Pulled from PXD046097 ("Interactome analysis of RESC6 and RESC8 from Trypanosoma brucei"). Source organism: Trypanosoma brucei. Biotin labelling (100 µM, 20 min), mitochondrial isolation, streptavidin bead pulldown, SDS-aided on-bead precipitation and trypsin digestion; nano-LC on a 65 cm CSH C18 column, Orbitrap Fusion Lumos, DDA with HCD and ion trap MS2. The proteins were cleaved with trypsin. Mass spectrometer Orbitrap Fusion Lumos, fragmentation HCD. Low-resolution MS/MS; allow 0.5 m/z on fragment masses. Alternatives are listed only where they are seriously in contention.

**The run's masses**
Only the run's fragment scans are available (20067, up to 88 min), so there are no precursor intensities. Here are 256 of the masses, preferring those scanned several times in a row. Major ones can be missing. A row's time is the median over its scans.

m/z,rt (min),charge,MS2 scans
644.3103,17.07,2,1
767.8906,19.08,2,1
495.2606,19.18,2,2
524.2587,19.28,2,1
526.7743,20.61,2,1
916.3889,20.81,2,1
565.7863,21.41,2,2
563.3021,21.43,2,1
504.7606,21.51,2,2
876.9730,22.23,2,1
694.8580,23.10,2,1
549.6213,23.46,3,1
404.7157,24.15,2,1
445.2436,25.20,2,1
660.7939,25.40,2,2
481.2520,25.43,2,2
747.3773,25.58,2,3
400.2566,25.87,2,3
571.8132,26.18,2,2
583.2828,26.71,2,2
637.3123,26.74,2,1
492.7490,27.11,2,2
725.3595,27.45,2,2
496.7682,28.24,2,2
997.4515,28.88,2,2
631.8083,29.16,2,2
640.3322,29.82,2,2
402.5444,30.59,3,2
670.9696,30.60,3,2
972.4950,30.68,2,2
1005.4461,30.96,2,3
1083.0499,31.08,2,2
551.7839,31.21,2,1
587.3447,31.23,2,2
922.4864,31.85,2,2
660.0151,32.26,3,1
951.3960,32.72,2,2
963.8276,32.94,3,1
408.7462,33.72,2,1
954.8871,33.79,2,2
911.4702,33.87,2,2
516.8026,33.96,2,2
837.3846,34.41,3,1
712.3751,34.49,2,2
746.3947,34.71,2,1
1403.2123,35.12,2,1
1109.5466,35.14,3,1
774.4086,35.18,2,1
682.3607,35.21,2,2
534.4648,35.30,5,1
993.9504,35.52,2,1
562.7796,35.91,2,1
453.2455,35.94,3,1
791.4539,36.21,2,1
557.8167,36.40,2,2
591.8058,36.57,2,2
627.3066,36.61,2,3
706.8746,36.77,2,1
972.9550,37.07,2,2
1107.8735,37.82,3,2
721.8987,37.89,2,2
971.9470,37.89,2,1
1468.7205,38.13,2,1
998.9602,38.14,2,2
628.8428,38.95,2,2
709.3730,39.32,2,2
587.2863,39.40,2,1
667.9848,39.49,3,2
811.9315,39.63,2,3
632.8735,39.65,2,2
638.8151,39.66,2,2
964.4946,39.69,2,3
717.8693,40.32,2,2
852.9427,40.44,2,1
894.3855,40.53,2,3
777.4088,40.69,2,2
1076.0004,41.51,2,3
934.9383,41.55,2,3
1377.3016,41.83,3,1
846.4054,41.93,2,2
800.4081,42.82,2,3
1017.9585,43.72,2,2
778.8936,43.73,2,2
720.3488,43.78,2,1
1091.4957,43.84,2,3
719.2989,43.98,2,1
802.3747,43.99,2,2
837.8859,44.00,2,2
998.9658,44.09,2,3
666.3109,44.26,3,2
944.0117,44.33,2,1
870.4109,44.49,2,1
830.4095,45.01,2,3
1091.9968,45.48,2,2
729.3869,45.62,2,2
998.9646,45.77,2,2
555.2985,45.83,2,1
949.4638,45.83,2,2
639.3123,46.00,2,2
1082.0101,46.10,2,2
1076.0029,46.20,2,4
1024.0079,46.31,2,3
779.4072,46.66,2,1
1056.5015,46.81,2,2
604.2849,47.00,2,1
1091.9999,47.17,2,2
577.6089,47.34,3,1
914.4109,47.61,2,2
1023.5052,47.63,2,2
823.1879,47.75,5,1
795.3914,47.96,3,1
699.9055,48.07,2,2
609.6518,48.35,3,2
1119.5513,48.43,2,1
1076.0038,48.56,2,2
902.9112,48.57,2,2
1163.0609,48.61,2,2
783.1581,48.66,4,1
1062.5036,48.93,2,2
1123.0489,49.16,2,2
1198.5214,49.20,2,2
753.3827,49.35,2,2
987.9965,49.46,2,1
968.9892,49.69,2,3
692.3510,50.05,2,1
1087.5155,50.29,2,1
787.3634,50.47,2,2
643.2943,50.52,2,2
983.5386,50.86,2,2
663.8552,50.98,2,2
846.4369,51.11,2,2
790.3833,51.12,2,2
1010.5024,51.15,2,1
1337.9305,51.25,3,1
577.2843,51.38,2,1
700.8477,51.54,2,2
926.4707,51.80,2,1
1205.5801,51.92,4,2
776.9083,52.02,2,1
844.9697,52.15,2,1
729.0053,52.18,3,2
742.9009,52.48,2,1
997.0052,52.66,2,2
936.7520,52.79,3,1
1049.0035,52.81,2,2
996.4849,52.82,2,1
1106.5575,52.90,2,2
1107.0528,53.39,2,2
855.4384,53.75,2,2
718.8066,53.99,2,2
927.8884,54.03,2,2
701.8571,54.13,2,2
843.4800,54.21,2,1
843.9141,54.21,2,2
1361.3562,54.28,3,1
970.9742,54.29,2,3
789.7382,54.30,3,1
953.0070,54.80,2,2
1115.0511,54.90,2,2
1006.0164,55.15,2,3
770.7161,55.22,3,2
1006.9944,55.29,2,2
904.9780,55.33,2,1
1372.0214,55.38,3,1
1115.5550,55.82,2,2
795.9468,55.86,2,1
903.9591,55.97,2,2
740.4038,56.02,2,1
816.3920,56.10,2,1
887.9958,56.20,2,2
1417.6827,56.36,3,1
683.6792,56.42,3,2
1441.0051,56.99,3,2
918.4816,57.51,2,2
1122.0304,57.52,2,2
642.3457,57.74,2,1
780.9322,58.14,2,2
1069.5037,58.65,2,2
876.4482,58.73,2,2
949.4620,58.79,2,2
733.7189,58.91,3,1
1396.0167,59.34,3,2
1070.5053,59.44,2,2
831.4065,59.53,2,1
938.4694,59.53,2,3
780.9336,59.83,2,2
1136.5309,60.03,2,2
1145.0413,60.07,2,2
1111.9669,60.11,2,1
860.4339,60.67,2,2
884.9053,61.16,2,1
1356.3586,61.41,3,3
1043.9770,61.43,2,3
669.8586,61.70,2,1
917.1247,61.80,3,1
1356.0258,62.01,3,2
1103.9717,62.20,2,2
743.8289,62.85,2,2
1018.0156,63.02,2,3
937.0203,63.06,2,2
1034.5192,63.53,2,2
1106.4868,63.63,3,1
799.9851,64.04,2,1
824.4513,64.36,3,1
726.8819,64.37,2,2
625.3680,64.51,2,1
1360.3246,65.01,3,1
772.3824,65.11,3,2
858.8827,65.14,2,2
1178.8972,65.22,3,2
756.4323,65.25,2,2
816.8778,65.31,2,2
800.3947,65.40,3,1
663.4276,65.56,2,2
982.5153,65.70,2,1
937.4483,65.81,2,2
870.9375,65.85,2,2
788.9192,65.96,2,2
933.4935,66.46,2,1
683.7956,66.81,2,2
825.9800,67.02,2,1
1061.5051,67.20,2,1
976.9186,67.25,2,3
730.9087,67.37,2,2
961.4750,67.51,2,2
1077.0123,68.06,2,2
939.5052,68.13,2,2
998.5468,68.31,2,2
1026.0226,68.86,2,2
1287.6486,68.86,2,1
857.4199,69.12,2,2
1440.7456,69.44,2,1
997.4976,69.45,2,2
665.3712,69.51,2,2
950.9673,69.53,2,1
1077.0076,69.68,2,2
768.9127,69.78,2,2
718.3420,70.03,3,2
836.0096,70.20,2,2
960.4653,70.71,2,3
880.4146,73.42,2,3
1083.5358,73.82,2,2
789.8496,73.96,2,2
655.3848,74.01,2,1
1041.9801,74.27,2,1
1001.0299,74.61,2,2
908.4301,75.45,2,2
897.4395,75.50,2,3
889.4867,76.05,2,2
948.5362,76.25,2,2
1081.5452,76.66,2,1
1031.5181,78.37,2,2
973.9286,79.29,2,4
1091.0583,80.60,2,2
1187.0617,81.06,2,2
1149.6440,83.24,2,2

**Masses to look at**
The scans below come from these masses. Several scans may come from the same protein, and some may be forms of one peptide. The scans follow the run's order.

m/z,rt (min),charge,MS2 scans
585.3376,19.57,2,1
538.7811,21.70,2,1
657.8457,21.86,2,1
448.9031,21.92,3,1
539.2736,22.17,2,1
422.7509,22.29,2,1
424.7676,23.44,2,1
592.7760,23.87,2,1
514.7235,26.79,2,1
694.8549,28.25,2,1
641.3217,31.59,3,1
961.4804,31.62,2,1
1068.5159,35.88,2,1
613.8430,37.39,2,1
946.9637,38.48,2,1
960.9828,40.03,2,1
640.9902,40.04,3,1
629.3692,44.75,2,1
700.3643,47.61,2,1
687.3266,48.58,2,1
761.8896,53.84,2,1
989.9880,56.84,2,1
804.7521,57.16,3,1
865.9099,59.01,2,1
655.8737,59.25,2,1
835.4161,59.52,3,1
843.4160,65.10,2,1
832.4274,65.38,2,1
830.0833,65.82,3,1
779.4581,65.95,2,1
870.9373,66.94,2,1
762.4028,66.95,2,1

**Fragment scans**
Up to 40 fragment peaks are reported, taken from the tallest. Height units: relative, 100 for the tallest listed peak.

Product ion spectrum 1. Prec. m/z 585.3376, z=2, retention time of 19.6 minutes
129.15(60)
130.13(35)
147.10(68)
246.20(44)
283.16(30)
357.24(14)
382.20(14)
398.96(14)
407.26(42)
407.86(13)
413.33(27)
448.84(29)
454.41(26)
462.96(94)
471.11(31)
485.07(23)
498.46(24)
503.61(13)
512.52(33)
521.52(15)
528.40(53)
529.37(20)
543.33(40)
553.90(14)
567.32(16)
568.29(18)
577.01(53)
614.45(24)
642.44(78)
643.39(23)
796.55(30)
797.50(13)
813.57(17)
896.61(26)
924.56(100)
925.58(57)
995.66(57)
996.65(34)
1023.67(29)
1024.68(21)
Rank 1: KREEVPGQVK
Conf.: very strong
What each peak is: 129.15 is y1-H2O+, 147.10 is y1+, 246.20 is y2+, 357.24 is y3-NH3+, 398.96 is b7++, 413.33 is y4-H2O+, 462.96 is b8++, 512.52 is b9++ or y9-H2O++, 521.52 is y9++, 528.40 is y5+, 529.37 is y5+ isotope, 543.33 is b4+, 614.45 is a5+, 642.44 is b5+, 643.39 is b5+ isotope, 796.55 is b7+, 797.50 is b7+ isotope, 896.61 is a8+, 924.56 is b8+, 925.58 is b8+ isotope, 1023.67 is b9+, 1024.68 is b9+ isotope

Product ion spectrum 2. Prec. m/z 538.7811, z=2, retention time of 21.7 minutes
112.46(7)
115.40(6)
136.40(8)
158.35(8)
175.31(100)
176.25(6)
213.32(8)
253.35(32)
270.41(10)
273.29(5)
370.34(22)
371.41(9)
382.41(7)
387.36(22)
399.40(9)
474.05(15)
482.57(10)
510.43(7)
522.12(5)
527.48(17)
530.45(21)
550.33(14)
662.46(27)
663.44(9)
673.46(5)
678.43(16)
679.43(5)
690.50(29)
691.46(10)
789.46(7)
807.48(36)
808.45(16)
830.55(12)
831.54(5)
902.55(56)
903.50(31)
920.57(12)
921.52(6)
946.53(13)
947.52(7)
Rank 1: LREQYPDR
Conf.: very strong
What each peak is: 136.40 is immonium Y, 175.31 is y1+, 253.35 is b2-NH3+, 270.41 is b2+, 273.29 is y2-NH3+, 370.34 is y3-NH3+, 382.41 is b3-NH3+, 387.36 is y3+, 399.40 is b3+, 482.57 is y7++, 510.43 is b4-NH3+, 527.48 is b4+, 550.33 is y4+, 662.46 is a5+, 673.46 is b5-NH3+, 678.43 is y5+, 679.43 is y5+ isotope, 690.50 is b5+, 691.46 is b5+ isotope, 789.46 is y6-H2O+, 807.48 is y6+, 808.45 is y6+ isotope, 902.55 is b7+, 903.50 is b7+ isotope, 946.53 is y7-NH3+, 947.52 is y7-NH3+ isotope

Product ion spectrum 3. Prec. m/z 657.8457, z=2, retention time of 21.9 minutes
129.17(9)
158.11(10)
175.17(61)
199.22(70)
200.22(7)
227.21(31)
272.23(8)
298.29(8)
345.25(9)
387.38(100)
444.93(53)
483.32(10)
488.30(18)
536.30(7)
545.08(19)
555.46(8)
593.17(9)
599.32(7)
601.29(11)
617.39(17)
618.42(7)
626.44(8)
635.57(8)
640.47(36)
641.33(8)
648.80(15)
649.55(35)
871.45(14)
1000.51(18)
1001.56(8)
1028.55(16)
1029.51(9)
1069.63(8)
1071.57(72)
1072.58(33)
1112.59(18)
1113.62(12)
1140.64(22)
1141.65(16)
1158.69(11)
Rank 1: LIAEDREGNAAR
Conf.: very strong
What each peak is: 158.11 is y1-NH3+, 175.17 is y1+, 199.22 is a2+, 227.21 is b2+, 298.29 is b3+, 387.38 is y7++, 444.93 is y8++, 488.30 is y5+, 545.08 is y10++, 599.32 is y6-H2O+, 601.29 is y11++, 617.39 is y6+, 618.42 is y6+ isotope, 648.80 is precursor-H2O++, 871.45 is y8-NH3+, 1000.51 is y9-NH3+, 1001.56 is y9-NH3+ isotope, 1069.63 is b10+, 1071.57 is y10-NH3+, 1072.58 is y10-NH3+ isotope, 1112.59 is a11+, 1140.64 is b11+, 1141.65 is b11+ isotope

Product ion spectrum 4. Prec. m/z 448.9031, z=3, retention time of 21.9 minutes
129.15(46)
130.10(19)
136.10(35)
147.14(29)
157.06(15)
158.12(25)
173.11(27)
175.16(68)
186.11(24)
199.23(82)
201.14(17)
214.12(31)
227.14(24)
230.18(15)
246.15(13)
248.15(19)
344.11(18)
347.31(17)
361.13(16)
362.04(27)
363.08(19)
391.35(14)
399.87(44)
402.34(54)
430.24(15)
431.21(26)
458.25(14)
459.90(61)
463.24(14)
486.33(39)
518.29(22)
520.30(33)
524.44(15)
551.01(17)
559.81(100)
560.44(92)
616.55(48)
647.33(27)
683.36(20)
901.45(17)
Rank 1: LIAEDREGNATR
Conf.: very strong
What each peak is: 157.06 is y1-H2O+, 158.12 is y1-NH3+, 175.16 is y1+, 199.23 is a2+, 227.14 is b2+, 347.31 is y3+, 402.34 is y7++, 459.90 is y8++, 518.29 is y5+, 524.44 is y9++, 551.01 is y10-H2O++, 559.81 is y10++, 616.55 is y11++, 647.33 is y6+, 901.45 is y8-NH3+

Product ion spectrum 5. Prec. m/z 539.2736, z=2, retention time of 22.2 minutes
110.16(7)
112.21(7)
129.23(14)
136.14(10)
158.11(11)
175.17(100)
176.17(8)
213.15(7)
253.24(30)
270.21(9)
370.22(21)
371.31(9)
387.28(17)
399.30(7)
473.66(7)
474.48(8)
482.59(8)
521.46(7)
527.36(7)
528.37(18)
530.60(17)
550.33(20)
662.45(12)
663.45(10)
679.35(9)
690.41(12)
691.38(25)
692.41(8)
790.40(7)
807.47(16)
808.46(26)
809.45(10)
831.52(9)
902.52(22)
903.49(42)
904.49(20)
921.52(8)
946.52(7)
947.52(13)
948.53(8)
Relative to scan 2, this peptide measures about 0.98 Da heavier. Shared peaks include that scan's b2+, b3+, y1+, y3+ and y4+.
Rank 1: LREQ(+0.98)YPDR
Conf.: very strong
What each peak is: 136.14 is immonium Y, 158.11 is y1-NH3+, 175.17 is y1+, 253.24 is b2-NH3+, 270.21 is b2+, 370.22 is y3-NH3+, 387.28 is y3+, 399.30 is b3+, 528.37 is b4+, 530.60 is precursor-H2O++, 550.33 is y4+, 679.35 is y5+, 691.38 is b5+, 692.41 is b5+ isotope, 790.40 is y6-H2O+, 808.46 is y6+, 809.45 is y6+ isotope, 903.49 is b7+, 904.49 is b7+ isotope, 946.52 is y7-H2O+, 947.52 is y7-NH3+, 948.53 is y7-NH3+ isotope

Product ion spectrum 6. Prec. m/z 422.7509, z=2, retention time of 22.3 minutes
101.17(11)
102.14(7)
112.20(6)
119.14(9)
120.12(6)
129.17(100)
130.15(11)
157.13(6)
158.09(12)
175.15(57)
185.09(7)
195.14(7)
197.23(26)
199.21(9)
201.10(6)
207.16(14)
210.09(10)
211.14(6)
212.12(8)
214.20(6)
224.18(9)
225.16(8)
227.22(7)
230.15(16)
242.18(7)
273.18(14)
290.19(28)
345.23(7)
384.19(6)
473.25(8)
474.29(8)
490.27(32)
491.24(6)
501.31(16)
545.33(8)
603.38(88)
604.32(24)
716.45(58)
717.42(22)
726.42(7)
Rank 1: KLIAEDR
Conf.: very strong
What each peak is: 101.17 is a1+, 157.13 is y1-H2O+, 158.09 is y1-NH3+, 175.15 is y1+, 214.20 is a2+, 224.18 is b2-H2O+, 242.18 is b2+, 273.18 is y2-NH3+, 290.19 is y2+, 473.25 is y4-NH3+, 490.27 is y4+, 491.24 is y4+ isotope, 603.38 is y5+, 604.32 is y5+ isotope, 716.45 is y6+, 717.42 is y6+ isotope

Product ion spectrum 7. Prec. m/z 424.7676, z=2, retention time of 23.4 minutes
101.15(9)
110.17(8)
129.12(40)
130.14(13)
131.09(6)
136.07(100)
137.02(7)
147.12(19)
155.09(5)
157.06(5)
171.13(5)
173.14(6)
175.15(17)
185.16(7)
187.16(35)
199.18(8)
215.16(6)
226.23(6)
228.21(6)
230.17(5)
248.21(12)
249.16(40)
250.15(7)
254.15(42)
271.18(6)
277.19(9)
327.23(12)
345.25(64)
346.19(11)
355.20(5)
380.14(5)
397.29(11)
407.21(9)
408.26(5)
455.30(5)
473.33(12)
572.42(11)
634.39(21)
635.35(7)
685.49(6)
Rank 1: YLVKPTK
Conf.: very strong
What each peak is: 129.12 is y1-H2O+, 147.12 is y1+, 230.17 is y2-H2O+, 248.21 is y2+, 249.16 is a2+, 277.19 is b2+, 327.23 is y3-H2O+, 345.25 is y3+, 455.30 is y4-H2O+, 473.33 is y4+, 572.42 is y5+

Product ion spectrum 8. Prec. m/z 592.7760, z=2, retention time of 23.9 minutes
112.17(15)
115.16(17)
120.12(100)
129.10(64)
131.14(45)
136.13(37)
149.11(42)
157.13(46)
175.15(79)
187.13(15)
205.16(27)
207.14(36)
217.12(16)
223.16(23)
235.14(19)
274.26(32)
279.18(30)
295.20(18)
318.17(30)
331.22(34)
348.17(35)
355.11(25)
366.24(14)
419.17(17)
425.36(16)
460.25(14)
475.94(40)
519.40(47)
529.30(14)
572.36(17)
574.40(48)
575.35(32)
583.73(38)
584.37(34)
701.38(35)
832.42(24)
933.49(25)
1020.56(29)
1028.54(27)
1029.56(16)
Rank 1: FSTMEEERR
Conf.: very strong
What each peak is: 157.13 is y1-H2O+, 175.15 is y1+, 207.14 is a2+, 217.12 is b2-H2O+, 235.14 is b2+, 295.20 is y4++, 318.17 is b3-H2O+, 331.22 is y2+, 425.36 is y6++, 460.25 is y3+, 475.94 is y7++, 519.40 is y8++, 572.36 is y4-NH3+, 583.73 is precursor-H2O++, 832.42 is y6-NH3+, 933.49 is y7-NH3+, 1020.56 is y8-NH3+

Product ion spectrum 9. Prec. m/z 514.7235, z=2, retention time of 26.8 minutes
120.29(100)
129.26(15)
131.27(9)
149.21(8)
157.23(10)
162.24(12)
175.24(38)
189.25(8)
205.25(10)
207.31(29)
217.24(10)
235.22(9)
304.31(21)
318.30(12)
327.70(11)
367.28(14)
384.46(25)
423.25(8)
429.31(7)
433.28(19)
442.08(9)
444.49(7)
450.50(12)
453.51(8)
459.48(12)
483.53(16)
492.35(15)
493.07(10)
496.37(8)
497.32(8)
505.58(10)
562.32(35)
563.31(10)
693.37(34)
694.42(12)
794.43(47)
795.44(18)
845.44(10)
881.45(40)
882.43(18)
Compared with scan 8, the neutral mass is about 156.11 Da lighter. Shared peaks include that scan's b2+ and y1+. Moved by the same mass: scan 8's y3+ to 304.31 (y2+ here).
Rank 1: FSTMEEER
Conf.: very strong
What each peak is: 157.23 is y1-H2O+, 175.24 is y1+, 207.31 is a2+, 217.24 is b2-H2O+, 235.22 is b2+, 304.31 is y2+, 318.30 is b3-H2O+, 433.28 is y3+, 562.32 is y4+, 563.31 is y4+ isotope, 693.37 is y5+, 694.42 is y5+ isotope, 794.43 is y6+, 795.44 is y6+ isotope, 881.45 is y7+, 882.43 is y7+ isotope

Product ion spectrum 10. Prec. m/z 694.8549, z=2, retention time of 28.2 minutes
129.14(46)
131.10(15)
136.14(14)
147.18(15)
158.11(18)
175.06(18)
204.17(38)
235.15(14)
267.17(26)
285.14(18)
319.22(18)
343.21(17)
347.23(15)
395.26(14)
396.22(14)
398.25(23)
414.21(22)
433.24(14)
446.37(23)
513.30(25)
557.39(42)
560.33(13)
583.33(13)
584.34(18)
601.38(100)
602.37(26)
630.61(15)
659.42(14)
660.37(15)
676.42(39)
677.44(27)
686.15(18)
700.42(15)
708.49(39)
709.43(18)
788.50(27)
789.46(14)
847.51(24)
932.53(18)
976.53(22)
Rank 1: KFHEFVPANDGK
Conf.: very strong
What each peak is: 129.14 is y1-H2O+, 147.18 is y1+, 204.17 is y2+, 319.22 is y3+, 395.26 is b3-H2O+, 396.22 is b3-NH3+, 433.24 is y4+, 557.39 is y10++, 583.33 is y6-H2O+, 584.34 is y6-NH3+, 601.38 is y6+, 602.37 is y6+ isotope, 686.15 is precursor-H2O++, 700.42 is y7+, 788.50 is b6+, 789.46 is b6+ isotope, 847.51 is y8+, 976.53 is y9+

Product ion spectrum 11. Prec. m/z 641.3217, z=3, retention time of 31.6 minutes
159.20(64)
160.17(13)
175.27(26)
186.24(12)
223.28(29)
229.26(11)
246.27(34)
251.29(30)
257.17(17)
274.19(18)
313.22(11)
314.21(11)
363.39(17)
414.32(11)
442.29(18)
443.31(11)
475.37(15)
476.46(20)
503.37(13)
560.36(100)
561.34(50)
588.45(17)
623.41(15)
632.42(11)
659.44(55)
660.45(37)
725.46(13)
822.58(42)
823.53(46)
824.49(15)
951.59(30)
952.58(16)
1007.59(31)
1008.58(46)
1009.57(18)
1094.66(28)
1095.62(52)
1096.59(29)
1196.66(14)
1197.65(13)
Rank 1: HLTC(+57.02)TLTGSPEHLYHR
Conf.: very strong
What each peak is: 175.27 is y1+, 223.28 is a2+, 251.29 is b2+, 363.39 is y5++, 414.32 is b7++, 475.37 is y3+, 476.46 is y7++, 588.45 is y4+, 725.46 is y5+, 951.59 is y7+, 952.58 is y7+ isotope, 1095.62 is y9+, 1096.59 is y9+ isotope, 1196.66 is y10+

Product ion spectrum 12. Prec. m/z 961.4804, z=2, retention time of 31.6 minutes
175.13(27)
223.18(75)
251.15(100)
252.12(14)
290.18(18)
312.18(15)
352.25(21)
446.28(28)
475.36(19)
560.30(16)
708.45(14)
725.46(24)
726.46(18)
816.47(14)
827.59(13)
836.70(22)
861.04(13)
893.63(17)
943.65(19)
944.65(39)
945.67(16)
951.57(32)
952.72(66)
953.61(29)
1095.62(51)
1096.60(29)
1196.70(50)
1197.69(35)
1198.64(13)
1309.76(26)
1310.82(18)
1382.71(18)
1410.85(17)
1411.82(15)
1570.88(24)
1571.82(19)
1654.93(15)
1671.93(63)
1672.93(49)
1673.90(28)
The same neutral mass as scan 11, at another charge and at about the same time. The peaks in common include scan 11's b2+, y1+, y3+, y5+, y7+, y9+ and y10+.
Rank 1: HLTC(+57.02)TLTGSPEHLYHR
Conf.: very strong
What each peak is: 175.13 is y1+, 223.18 is a2+, 251.15 is b2+, 312.18 is y2+, 352.25 is b3+, 475.36 is y3+, 708.45 is b6-H2O+ or y5-NH3+, 725.46 is y5+, 726.46 is b6+, 827.59 is b7+, 836.70 is y14++, 951.57 is y7+, 952.72 is precursor-H2O++, 1095.62 is y9+, 1096.60 is y9+ isotope, 1196.70 is y10+, 1309.76 is y11+, 1310.82 is y11+ isotope, 1410.85 is y12+, 1411.82 is y12+ isotope, 1570.88 is y13+, 1571.82 is y13+ isotope, 1654.93 is y14-NH3+, 1671.93 is y14+, 1672.93 is y14+ isotope

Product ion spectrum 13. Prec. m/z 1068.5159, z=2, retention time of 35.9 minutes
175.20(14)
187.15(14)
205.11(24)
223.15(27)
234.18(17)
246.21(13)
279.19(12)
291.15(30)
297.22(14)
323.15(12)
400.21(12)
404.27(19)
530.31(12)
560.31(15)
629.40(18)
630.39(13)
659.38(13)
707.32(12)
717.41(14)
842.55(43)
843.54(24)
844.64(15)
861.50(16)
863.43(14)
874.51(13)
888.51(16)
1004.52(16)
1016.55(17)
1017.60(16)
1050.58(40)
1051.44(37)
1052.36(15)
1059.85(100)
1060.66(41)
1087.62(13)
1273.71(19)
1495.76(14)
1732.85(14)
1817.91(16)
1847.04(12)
Rank 1: MREIVC(+57.02)VQAGQC(+57.02)GNQIGSK via the M+1 peak
Conf.: moderate
Alternatives: MREIVC(+57.02)VQAGQ(+0.98)C(+57.02)GNQIGSK (very weak)
Deamidation and a 13C precursor both add about 1 Da.
What each peak is, assuming the first: 234.18 is y2+, 291.15 is y3+, 400.21 is b3-NH3+, 404.27 is y4+, 530.31 is b4+, 560.31 is y11++, 629.40 is b5+, 863.43 is y8+, 888.51 is b7+, 1016.55 is b8+, 1059.85 is precursor-NH3++, 1087.62 is b9+

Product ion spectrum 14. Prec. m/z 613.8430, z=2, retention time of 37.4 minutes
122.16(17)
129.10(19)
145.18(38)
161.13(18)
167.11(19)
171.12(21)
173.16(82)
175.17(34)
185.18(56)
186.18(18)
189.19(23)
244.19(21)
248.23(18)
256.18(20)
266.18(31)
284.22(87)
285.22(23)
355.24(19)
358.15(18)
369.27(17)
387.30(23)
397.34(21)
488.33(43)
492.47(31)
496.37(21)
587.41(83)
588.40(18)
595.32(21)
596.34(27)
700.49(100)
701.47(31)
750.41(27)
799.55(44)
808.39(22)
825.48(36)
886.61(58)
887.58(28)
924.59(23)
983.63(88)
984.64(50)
Rank 1: TAAPSVIVTPDR
Conf.: very strong
What each peak is: 145.18 is a2+, 173.16 is b2+, 175.17 is y1+, 244.19 is b3+, 369.27 is y3-H2O+, 387.30 is y3+, 488.33 is y4+, 492.47 is y9++, 587.41 is y5+, 588.40 is y5+ isotope, 700.49 is y6+, 701.47 is y6+ isotope, 799.55 is y7+, 886.61 is y8+, 887.58 is y8+ isotope, 983.63 is y9+, 984.64 is y9+ isotope

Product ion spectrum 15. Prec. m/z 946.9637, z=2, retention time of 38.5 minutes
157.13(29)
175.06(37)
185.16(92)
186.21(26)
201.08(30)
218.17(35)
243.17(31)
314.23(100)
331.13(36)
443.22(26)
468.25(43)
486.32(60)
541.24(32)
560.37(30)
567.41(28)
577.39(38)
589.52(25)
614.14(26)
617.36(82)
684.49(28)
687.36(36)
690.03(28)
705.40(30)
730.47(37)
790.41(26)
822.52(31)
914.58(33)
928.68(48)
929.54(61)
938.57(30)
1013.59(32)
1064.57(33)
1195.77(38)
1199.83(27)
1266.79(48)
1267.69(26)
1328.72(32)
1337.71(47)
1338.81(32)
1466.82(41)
Rank 1: IAELEAAMNEHSHELAK
Conf.: very strong
What each peak is: 157.13 is a2+, 185.16 is b2+, 218.17 is y2+, 314.23 is b3+, 443.22 is y4-NH3+, 589.52 is y10-H2O++, 684.49 is y6+, 790.41 is y14++, 1064.57 is y9+, 1195.77 is y10+, 1266.79 is y11+, 1267.69 is y11+ isotope, 1337.71 is y12+, 1338.81 is y12+ isotope, 1466.82 is y13+

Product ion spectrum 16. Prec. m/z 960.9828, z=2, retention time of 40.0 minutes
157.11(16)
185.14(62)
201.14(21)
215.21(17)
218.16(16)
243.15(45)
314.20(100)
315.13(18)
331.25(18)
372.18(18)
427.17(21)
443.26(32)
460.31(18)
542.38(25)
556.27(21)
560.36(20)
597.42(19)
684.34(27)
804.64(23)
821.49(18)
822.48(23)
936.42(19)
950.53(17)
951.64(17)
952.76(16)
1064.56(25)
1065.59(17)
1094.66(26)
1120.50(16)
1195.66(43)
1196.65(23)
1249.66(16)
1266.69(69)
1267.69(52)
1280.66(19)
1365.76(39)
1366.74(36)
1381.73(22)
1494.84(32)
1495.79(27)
Rank 1: IAELEVAMNEHSHELAK
Conf.: very strong
What each peak is: 157.11 is a2+, 185.14 is b2+, 201.14 is y2-NH3+, 218.16 is y2+, 314.20 is b3+, 331.25 is y3+, 427.17 is b4+, 443.26 is y4-NH3+, 460.31 is y4+, 556.27 is b5+, 597.42 is y5+, 684.34 is y6+, 804.64 is y14++, 821.49 is y7+, 950.53 is y8+, 1064.56 is y9+, 1065.59 is y9+ isotope, 1195.66 is y10+, 1196.65 is y10+ isotope, 1249.66 is y11-NH3+, 1266.69 is y11+, 1267.69 is y11+ isotope, 1365.76 is y12+, 1366.74 is y12+ isotope, 1494.84 is y13+, 1495.79 is y13+ isotope

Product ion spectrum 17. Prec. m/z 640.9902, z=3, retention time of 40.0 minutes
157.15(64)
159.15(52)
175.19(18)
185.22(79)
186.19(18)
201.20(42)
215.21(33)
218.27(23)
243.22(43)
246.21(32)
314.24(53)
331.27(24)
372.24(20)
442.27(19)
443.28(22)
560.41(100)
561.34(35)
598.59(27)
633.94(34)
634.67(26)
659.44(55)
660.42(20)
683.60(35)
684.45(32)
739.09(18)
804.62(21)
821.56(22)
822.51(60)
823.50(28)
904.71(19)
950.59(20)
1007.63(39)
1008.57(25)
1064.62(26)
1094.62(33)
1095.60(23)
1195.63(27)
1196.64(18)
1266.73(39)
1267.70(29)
The same neutral mass as scan 16, in a different charge state and at about the same time. The peaks in common include that scan's y3+, y6+, y7+, y8+, y9+, y10+, y11+ and y14++.
Rank 1: IAELEVAMNEHSHELAK
Conf.: very strong
What each peak is: 157.15 is a2+, 185.22 is b2+, 201.20 is y2-NH3+, 218.27 is y2+, 314.24 is b3+, 331.27 is y3+, 442.27 is y4-H2O+, 443.28 is y4-NH3+, 598.59 is y10++, 633.94 is y11++, 683.60 is y12++, 684.45 is y6+, 739.09 is y13-H2O++, 804.62 is y14++, 821.56 is y7+, 904.71 is y16++, 950.59 is y8+, 1064.62 is y9+, 1195.63 is y10+, 1196.64 is y10+ isotope, 1266.73 is y11+, 1267.70 is y11+ isotope

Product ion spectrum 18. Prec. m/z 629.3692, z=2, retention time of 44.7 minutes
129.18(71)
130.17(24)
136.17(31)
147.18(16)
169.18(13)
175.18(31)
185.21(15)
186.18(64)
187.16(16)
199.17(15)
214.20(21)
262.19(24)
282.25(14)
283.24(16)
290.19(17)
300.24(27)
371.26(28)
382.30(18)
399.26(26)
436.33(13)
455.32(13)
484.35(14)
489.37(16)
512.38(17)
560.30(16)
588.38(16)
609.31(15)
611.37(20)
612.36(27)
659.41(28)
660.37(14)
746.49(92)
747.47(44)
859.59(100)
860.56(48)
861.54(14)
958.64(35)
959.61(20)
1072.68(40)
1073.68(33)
Rank 1: GKNVISAVLNSR
Conf.: very strong
What each peak is: 169.18 is b2-NH3+, 175.18 is y1+, 186.18 is b2+, 262.19 is y2+, 282.25 is b3-H2O+, 283.24 is b3-NH3+, 300.24 is b3+, 371.26 is a4+, 382.30 is b4-NH3+, 399.26 is b4+, 484.35 is a5+, 489.37 is y4+, 512.38 is b5+, 588.38 is y5+, 659.41 is y6+, 660.37 is y6+ isotope, 746.49 is y7+, 747.47 is y7+ isotope, 859.59 is y8+, 860.56 is y8+ isotope, 958.64 is y9+, 959.61 is y9+ isotope, 1072.68 is y10+, 1073.68 is y10+ isotope

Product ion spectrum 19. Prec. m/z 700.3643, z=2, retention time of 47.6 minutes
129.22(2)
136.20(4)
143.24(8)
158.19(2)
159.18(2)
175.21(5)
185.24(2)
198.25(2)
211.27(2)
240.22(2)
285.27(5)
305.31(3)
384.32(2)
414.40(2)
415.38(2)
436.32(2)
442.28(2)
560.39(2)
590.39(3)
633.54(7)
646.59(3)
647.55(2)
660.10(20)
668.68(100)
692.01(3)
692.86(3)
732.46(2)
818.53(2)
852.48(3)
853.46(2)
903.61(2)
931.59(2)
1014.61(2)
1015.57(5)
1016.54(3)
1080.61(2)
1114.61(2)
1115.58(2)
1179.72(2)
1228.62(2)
Rank 1: RVGEQFTLM(+15.99)FR
Conf.: strong
What each peak is: 175.21 is y1+, 285.27 is a3+, 305.31 is y2-NH3+, 414.40 is a4+, 442.28 is b4+, 903.61 is a8+, 931.59 is b8+

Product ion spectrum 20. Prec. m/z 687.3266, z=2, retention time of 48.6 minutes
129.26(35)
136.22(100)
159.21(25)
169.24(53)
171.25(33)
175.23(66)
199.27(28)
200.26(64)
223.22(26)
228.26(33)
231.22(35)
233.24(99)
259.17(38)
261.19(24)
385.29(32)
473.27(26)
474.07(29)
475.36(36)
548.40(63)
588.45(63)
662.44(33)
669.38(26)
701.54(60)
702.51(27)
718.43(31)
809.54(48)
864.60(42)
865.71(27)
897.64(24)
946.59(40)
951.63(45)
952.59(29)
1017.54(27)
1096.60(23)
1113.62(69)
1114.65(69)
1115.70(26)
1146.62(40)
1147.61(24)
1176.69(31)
Rank 1: M(+15.99)ISESFDYPIR
Conf.: strong
What each peak is: 136.22 is immonium Y, 175.23 is y1+, 233.24 is a2+, 261.19 is b2+, 385.29 is y3+, 548.40 is y4+, 897.64 is y7+, 1096.60 is y9-NH3+, 1113.62 is y9+

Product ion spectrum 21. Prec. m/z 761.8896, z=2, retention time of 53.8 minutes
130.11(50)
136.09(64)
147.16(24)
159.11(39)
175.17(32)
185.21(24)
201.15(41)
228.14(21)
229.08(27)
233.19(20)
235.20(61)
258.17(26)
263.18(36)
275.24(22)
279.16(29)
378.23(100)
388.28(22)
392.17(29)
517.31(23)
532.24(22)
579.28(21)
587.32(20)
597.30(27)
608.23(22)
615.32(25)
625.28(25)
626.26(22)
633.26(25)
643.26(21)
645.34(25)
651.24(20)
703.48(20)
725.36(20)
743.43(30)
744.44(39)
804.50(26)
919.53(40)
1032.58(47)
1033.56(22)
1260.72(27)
Rank 1: VYDILDTADEIQK
Conf.: very strong
What each peak is: 130.11 is y1-NH3+, 136.09 is immonium Y, 147.16 is y1+, 235.20 is a2+, 258.17 is y2-NH3+, 263.18 is b2+, 275.24 is y2+, 378.23 is b3+, 388.28 is y3+, 517.31 is y4+, 587.32 is b5-NH3+, 615.32 is y5-NH3+, 703.48 is y6+, 804.50 is y7+, 919.53 is y8+, 1032.58 is y9+, 1033.56 is y9+ isotope, 1260.72 is y11+

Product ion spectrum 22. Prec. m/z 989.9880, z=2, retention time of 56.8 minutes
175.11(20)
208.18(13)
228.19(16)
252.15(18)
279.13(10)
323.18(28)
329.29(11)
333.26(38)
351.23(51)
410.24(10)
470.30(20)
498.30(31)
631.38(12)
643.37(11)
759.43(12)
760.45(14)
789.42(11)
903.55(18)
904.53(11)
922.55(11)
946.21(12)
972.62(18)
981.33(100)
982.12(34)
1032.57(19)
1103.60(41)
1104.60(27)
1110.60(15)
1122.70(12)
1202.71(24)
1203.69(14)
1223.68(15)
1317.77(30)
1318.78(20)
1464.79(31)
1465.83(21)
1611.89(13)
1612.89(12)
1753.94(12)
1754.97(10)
Rank 1: QPAAFFDVAENSAGSLAQR
Conf.: very strong
What each peak is: 175.11 is y1+, 208.18 is b2-H2O+, 279.13 is b3-H2O+, 351.23 is b4-NH3+, 470.30 is y4-NH3+, 498.30 is b5-NH3+, 631.38 is y6+, 759.43 is b7-H2O+, 760.45 is b7-NH3+, 789.42 is y8+, 903.55 is y9+, 904.53 is y9+ isotope, 981.33 is precursor-H2O++, 1032.57 is y10+, 1103.60 is y11+, 1104.60 is y11+ isotope, 1202.71 is y12+, 1203.69 is y12+ isotope, 1317.77 is y13+, 1318.78 is y13+ isotope, 1464.79 is y14+, 1465.83 is y14+ isotope, 1611.89 is y15+, 1612.89 is y15+ isotope, 1753.94 is y17+, 1754.97 is y17+ isotope

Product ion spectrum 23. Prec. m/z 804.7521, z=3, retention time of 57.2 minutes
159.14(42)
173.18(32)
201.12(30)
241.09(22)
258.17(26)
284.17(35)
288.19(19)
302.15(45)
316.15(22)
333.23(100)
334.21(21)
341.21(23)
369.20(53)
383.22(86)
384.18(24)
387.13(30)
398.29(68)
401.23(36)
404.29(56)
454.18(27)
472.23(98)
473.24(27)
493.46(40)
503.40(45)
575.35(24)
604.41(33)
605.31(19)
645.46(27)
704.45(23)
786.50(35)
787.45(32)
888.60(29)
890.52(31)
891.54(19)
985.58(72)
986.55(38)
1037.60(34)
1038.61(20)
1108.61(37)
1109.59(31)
Rank 1: TVAELLNLQSEAASPGADSAVNVR
Conf.: weak
What each peak is: 173.18 is a2+, 201.12 is b2+, 383.22 is b4-H2O+, 384.18 is b4-H2O+ isotope, 401.23 is b4+, 493.46 is y10++, 645.46 is y6+, 888.60 is y9+, 985.58 is y10+, 986.55 is y10+ isotope

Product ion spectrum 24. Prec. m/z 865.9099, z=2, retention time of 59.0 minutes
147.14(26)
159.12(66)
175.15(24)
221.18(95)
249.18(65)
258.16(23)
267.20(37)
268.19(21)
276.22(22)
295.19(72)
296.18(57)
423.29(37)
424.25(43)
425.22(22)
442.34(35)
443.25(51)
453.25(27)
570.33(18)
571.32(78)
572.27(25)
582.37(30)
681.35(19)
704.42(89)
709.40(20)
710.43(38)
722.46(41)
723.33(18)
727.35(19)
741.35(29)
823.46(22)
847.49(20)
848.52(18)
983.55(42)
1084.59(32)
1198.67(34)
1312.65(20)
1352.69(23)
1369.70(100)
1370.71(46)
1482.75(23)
Rank 1: TFIGNNTC(+57.02)IQEMFR
Conf.: very strong
What each peak is: 175.15 is y1+, 221.18 is a2+, 249.18 is b2+, 453.25 is y3+, 582.37 is y4+, 710.43 is y5+, 823.46 is y6+, 983.55 is y7+, 1084.59 is y8+, 1198.67 is y9+, 1312.65 is y10+, 1352.69 is y11-NH3+, 1369.70 is y11+, 1370.71 is y11+ isotope, 1482.75 is y12+

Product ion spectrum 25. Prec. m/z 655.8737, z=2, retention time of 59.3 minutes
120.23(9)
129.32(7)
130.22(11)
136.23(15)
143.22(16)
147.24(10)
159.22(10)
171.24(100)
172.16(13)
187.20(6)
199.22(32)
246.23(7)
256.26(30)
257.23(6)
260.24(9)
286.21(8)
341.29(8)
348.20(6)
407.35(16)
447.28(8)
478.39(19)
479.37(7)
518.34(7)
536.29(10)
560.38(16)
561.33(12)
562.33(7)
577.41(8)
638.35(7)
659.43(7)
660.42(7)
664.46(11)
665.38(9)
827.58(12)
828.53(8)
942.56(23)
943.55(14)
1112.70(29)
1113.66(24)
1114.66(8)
Rank 1: VVGIDYSVAFIK
Conf.: very strong
What each peak is: 120.23 is immonium F, 129.32 is y1-H2O+, 130.22 is y1-NH3+, 136.23 is immonium Y, 147.24 is y1+, 171.24 is a2+, 199.22 is b2+, 256.26 is b3+, 260.24 is y2+, 341.29 is a4+, 407.35 is y3+, 478.39 is y4+, 479.37 is y4+ isotope, 560.38 is y5-NH3+, 577.41 is y5+, 664.46 is y6+, 827.58 is y7+, 942.56 is y8+, 943.55 is y8+ isotope, 1112.70 is y10+, 1113.66 is y10+ isotope

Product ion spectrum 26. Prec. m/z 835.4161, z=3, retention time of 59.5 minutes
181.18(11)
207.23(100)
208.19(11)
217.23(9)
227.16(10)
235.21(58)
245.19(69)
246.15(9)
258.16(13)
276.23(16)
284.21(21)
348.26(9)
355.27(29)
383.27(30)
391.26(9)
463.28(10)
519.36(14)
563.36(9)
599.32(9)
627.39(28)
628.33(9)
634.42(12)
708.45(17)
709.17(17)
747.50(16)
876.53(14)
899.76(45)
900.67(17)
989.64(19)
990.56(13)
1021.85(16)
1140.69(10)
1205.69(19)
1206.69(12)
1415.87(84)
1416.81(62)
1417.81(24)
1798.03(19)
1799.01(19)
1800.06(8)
Rank 1: SFLDPM(+15.99)PEGVPLSELELDKDEK
Conf.: very strong
What each peak is: 207.23 is a2+, 217.23 is b2-H2O+, 235.21 is b2+, 258.16 is y2-H2O+, 276.23 is y2+, 348.26 is b3+, 391.26 is y3+, 463.28 is b4+, 519.36 is y4+, 634.42 is y5+, 708.45 is y12++, 747.50 is y6+, 876.53 is y7+, 899.76 is y16++, 989.64 is y8+, 1021.85 is y18++, 1205.69 is y10+, 1206.69 is y10+ isotope, 1415.87 is y12+, 1416.81 is y12+ isotope, 1798.03 is y16+, 1799.01 is y16+ isotope

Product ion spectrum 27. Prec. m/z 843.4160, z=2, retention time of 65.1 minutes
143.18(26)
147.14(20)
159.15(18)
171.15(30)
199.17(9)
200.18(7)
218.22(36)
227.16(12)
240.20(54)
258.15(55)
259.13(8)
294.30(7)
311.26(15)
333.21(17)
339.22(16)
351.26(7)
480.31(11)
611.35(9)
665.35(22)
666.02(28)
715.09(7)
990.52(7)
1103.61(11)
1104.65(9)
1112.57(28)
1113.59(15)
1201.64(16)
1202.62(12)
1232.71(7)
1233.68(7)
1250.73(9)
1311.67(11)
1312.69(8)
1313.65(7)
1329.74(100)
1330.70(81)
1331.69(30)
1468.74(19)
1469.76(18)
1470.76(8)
Rank 1: unassigned

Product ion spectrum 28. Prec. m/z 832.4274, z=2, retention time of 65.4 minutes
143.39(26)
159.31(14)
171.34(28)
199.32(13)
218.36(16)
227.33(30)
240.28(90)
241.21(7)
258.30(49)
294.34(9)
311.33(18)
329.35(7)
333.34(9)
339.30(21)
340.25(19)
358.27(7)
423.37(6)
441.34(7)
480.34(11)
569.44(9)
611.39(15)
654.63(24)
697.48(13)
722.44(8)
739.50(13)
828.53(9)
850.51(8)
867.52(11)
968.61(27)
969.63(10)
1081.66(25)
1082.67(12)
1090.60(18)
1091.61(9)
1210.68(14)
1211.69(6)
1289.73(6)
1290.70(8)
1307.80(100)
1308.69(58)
Rank 1: GLSVPELTQQMFDAK
Conf.: very strong
What each peak is: 143.39 is a2+, 171.34 is b2+, 218.36 is y2+, 240.28 is b3-H2O+, 258.30 is b3+, 329.35 is a4+, 333.34 is y3+, 339.30 is b4-H2O+, 480.34 is y4+, 611.39 is y5+, 654.63 is y11++, 722.44 is y6-NH3+, 739.50 is y6+, 850.51 is y7-NH3+, 867.52 is y7+, 968.61 is y8+, 969.63 is y8+ isotope, 1081.66 is y9+, 1082.67 is y9+ isotope, 1210.68 is y10+, 1211.69 is y10+ isotope, 1289.73 is y11-H2O+, 1290.70 is y11-NH3+, 1307.80 is y11+, 1308.69 is y11+ isotope

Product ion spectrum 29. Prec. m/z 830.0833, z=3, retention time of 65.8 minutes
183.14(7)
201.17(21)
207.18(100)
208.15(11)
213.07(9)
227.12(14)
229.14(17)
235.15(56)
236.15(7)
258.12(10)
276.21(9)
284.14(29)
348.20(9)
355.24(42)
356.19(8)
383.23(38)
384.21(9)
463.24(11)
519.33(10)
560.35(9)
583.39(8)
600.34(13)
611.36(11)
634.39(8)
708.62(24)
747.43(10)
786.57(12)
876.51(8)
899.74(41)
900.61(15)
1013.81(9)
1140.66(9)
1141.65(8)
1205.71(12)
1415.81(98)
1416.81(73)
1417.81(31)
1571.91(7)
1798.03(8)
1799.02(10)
Against scan 26, this peptide measures about 16.00 Da lighter. Recurring here: scan 26's y5+, y6+, y7+, y10+, y12+, y12++, y16+ and y16++. Shifted by that mass, divided by the ion's charge: scan 26's y18++ to 1013.81.
Rank 1: SFLDPMPEGVPLSELELDKDEK
Conf.: very strong
What each peak is: 207.18 is a2+, 235.15 is b2+, 258.12 is y2-H2O+, 276.21 is y2+, 348.20 is b3+, 463.24 is b4+, 519.33 is y4+, 560.35 is b5+, 600.34 is y16+++, 634.39 is y5+, 708.62 is y12++, 747.43 is y6+, 786.57 is y14++, 876.51 is y7+, 899.74 is y16++, 1013.81 is y18++, 1205.71 is y10+, 1415.81 is y12+, 1416.81 is y12+ isotope, 1571.91 is y14+, 1798.03 is y16+, 1799.02 is y16+ isotope

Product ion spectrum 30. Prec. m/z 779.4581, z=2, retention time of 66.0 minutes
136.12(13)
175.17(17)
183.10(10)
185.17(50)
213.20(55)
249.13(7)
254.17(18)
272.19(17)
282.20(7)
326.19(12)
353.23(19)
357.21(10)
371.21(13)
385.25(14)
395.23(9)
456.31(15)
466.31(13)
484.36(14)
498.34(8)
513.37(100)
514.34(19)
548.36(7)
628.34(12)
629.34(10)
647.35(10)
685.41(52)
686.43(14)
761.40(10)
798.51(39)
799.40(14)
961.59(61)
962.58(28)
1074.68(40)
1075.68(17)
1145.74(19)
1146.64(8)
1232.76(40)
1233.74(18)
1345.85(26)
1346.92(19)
Rank 1: IVLSALYIGDGPLAR
Conf.: very strong
What each peak is: 136.12 is immonium Y, 175.17 is y1+, 185.17 is a2+, 213.20 is b2+, 326.19 is b3+, 385.25 is a4+, 395.23 is b4-H2O+, 456.31 is y4+, 466.31 is b5-H2O+, 484.36 is b5+, 513.37 is y5+, 514.34 is y5+ isotope, 628.34 is y6+, 685.41 is y7+, 686.43 is y7+ isotope, 798.51 is y8+, 799.40 is y8+ isotope, 961.59 is y9+, 962.58 is y9+ isotope, 1074.68 is y10+, 1075.68 is y10+ isotope, 1145.74 is y11+, 1146.64 is y11+ isotope, 1232.76 is y12+, 1233.74 is y12+ isotope, 1345.85 is y13+, 1346.92 is y13+ isotope

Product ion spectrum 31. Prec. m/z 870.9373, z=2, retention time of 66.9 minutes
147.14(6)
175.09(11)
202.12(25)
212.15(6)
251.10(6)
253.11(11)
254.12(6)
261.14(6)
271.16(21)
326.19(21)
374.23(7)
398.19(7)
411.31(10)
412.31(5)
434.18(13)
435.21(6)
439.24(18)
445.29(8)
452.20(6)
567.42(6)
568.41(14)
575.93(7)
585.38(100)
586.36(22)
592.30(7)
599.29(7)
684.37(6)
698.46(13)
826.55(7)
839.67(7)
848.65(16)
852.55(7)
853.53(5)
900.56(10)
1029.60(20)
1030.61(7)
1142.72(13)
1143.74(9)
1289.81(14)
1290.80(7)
Rank 1: NSSYFIEW(+15.99)IPNNIK
Conf.: strong
What each peak is: 147.14 is y1+, 202.12 is b2+, 261.14 is a3+, 271.16 is b3-H2O+, 374.23 is y3+, 434.18 is b4-H2O+, 452.20 is b4+, 567.42 is y5-H2O+, 568.41 is y5-NH3+, 585.38 is y5+, 586.36 is y5+ isotope, 599.29 is b5+, 684.37 is a6+, 698.46 is y6+, 900.56 is y7+, 1029.60 is y8+, 1030.61 is y8+ isotope, 1142.72 is y9+, 1143.74 is y9+ isotope, 1289.81 is y10+, 1290.80 is y10+ isotope

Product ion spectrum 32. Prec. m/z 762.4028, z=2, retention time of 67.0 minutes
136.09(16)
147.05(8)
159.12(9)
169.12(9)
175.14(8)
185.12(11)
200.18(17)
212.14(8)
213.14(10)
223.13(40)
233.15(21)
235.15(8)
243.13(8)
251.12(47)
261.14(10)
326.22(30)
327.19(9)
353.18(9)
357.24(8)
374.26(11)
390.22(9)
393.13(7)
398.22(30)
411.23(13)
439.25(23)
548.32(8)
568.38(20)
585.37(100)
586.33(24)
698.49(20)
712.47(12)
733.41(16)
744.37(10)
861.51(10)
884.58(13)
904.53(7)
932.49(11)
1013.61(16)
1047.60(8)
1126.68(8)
Relative to scan 31, this peptide measures about 217.07 Da lighter. Shared peaks include that scan's y1+, y3+, y5+ and y6+.
Rank 1: SYFIEWIPNNIK
Conf.: very strong
What each peak is: 136.09 is immonium Y, 147.05 is y1+, 159.12 is immonium W, 223.13 is a2+, 233.15 is b2-H2O+, 243.13 is y2-NH3+, 251.12 is b2+, 357.24 is y3-NH3+, 374.26 is y3+, 398.22 is b3+, 568.38 is y5-NH3+, 585.37 is y5+, 586.33 is y5+ isotope, 698.49 is y6+, 884.58 is y7+, 1013.61 is y8+, 1126.68 is y9+

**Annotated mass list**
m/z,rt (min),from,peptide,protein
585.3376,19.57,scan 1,KREEVPGQVK,MSP domain-containing protein (Q382L3)
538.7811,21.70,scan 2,LREQYPDR,Tubulin beta chain (Q4GYY6)
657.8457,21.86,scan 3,LIAEDREGNAAR,"Calpain-like protein, putative (Q387E1)"
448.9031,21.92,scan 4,LIAEDREGNATR,"Calpain-like protein, putative (Q387E1)"
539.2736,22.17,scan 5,LREQ(+0.98)YPDR,Tubulin beta chain (Q4GYY6)
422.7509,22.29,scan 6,KLIAEDR,"Calpain-like protein, putative (Q387E1)"
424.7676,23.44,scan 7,YLVKPTK,MSP domain-containing protein (Q382L3)
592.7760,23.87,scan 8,FSTMEEERR,"Calpain-like protein, putative (Q387E1)"
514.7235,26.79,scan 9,FSTMEEER,"Calpain-like protein, putative (Q387E1)"
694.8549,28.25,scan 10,KFHEFVPANDGK,Methyltransferase type 11 domain-containing protein (Q38FT0)
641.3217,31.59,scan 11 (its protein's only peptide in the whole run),HLTC(+57.02)TLTGSPEHLYHR,"Cytochrome c oxidase subunit 10, putative (Q382M2) (rests on one peptide)"
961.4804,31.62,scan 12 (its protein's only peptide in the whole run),HLTC(+57.02)TLTGSPEHLYHR,"Cytochrome c oxidase subunit 10, putative (Q382M2) (rests on one peptide)"
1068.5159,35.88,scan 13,MREIVC(+57.02)VQAGQC(+57.02)GNQIGSK via the M+1 peak (uncertain),Tubulin beta chain (Q4GYY6)
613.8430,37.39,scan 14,TAAPSVIVTPDR,MSP domain-containing protein (Q382L3)
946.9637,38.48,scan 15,IAELEAAMNEHSHELAK,"Calpain-like protein, putative (Q387E1)"
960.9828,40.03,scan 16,IAELEVAMNEHSHELAK,"Calpain-like protein, putative (Q387E1)"
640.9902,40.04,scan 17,IAELEVAMNEHSHELAK,"Calpain-like protein, putative (Q387E1)"
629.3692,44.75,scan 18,GKNVISAVLNSR,MSP domain-containing protein (Q382L3)
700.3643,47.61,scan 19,RVGEQFTLM(+15.99)FR,Tubulin beta chain (Q4GYY6)
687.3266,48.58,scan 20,M(+15.99)ISESFDYPIR,Methyltransferase type 11 domain-containing protein (Q38FT0)
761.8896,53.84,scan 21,VYDILDTADEIQK,"ABC transporter, putative (Q387J7)"
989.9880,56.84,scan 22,QPAAFFDVAENSAGSLAQR,"ABC transporter, putative (Q387J7)"
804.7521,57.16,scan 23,TVAELLNLQSEAASPGADSAVNVR (uncertain),"Tb08.26N11.70, if the peptide is right"
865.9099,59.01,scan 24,TFIGNNTC(+57.02)IQEMFR,Tubulin beta chain (Q4GYY6)
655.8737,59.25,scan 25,VVGIDYSVAFIK,Methyltransferase type 11 domain-containing protein (Q38FT0)
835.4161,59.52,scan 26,SFLDPM(+15.99)PEGVPLSELELDKDEK,"Calpain-like protein, putative (Q387E1)"
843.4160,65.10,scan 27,unknown,-
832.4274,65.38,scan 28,GLSVPELTQQMFDAK,Tubulin beta chain (Q4GYY6)
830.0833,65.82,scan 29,SFLDPMPEGVPLSELELDKDEK,"Calpain-like protein, putative (Q387E1)"
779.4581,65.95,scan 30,IVLSALYIGDGPLAR,Tb08.26N11.70
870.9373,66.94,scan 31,NSSYFIEW(+15.99)IPNNIK,Tubulin beta chain (Q4GYY6)
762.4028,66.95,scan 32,SYFIEWIPNNIK,Tubulin beta chain (Q4GYY6)

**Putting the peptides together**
- Scans 1, 7, 14 and 18: 4 peptides of MSP domain-containing protein (Tb11.01.4810, Q382L3). These scans cover residues 5-16, 51-57 and 162-183 of its 216 residues.
- Scans 2, 5, 13, 19, 24, 28, 31 and 32: 7 peptides of Tubulin beta chain (TB927.1.2330, Q4GYY6). These scans cover residues 1-19, 155-162, 283-297, 337-350 and 366-390 of its 442 residues.
- Scans 3, 4, 6, 8, 9, 15, 16, 17, 26 and 29: 8 peptides of Calpain-like protein, putative (Tb11.57.0008, Q387E1). These scans cover residues 1664-1701, 1764-1792, 1968-1979 and 3339-3355 of its 5795 residues.
- Scans 10, 20 and 25: 3 peptides of Methyltransferase type 11 domain-containing protein (Tb09.160.1070, Q38FT0). These scans cover residues 110-120, 124-135 and 160-171 of its 367 residues.
- Scans 21 and 22: 2 peptides of ABC transporter, putative (Tb11.03.0540, Q387J7). These scans cover residues 182-200 and 391-403 of its 691 residues.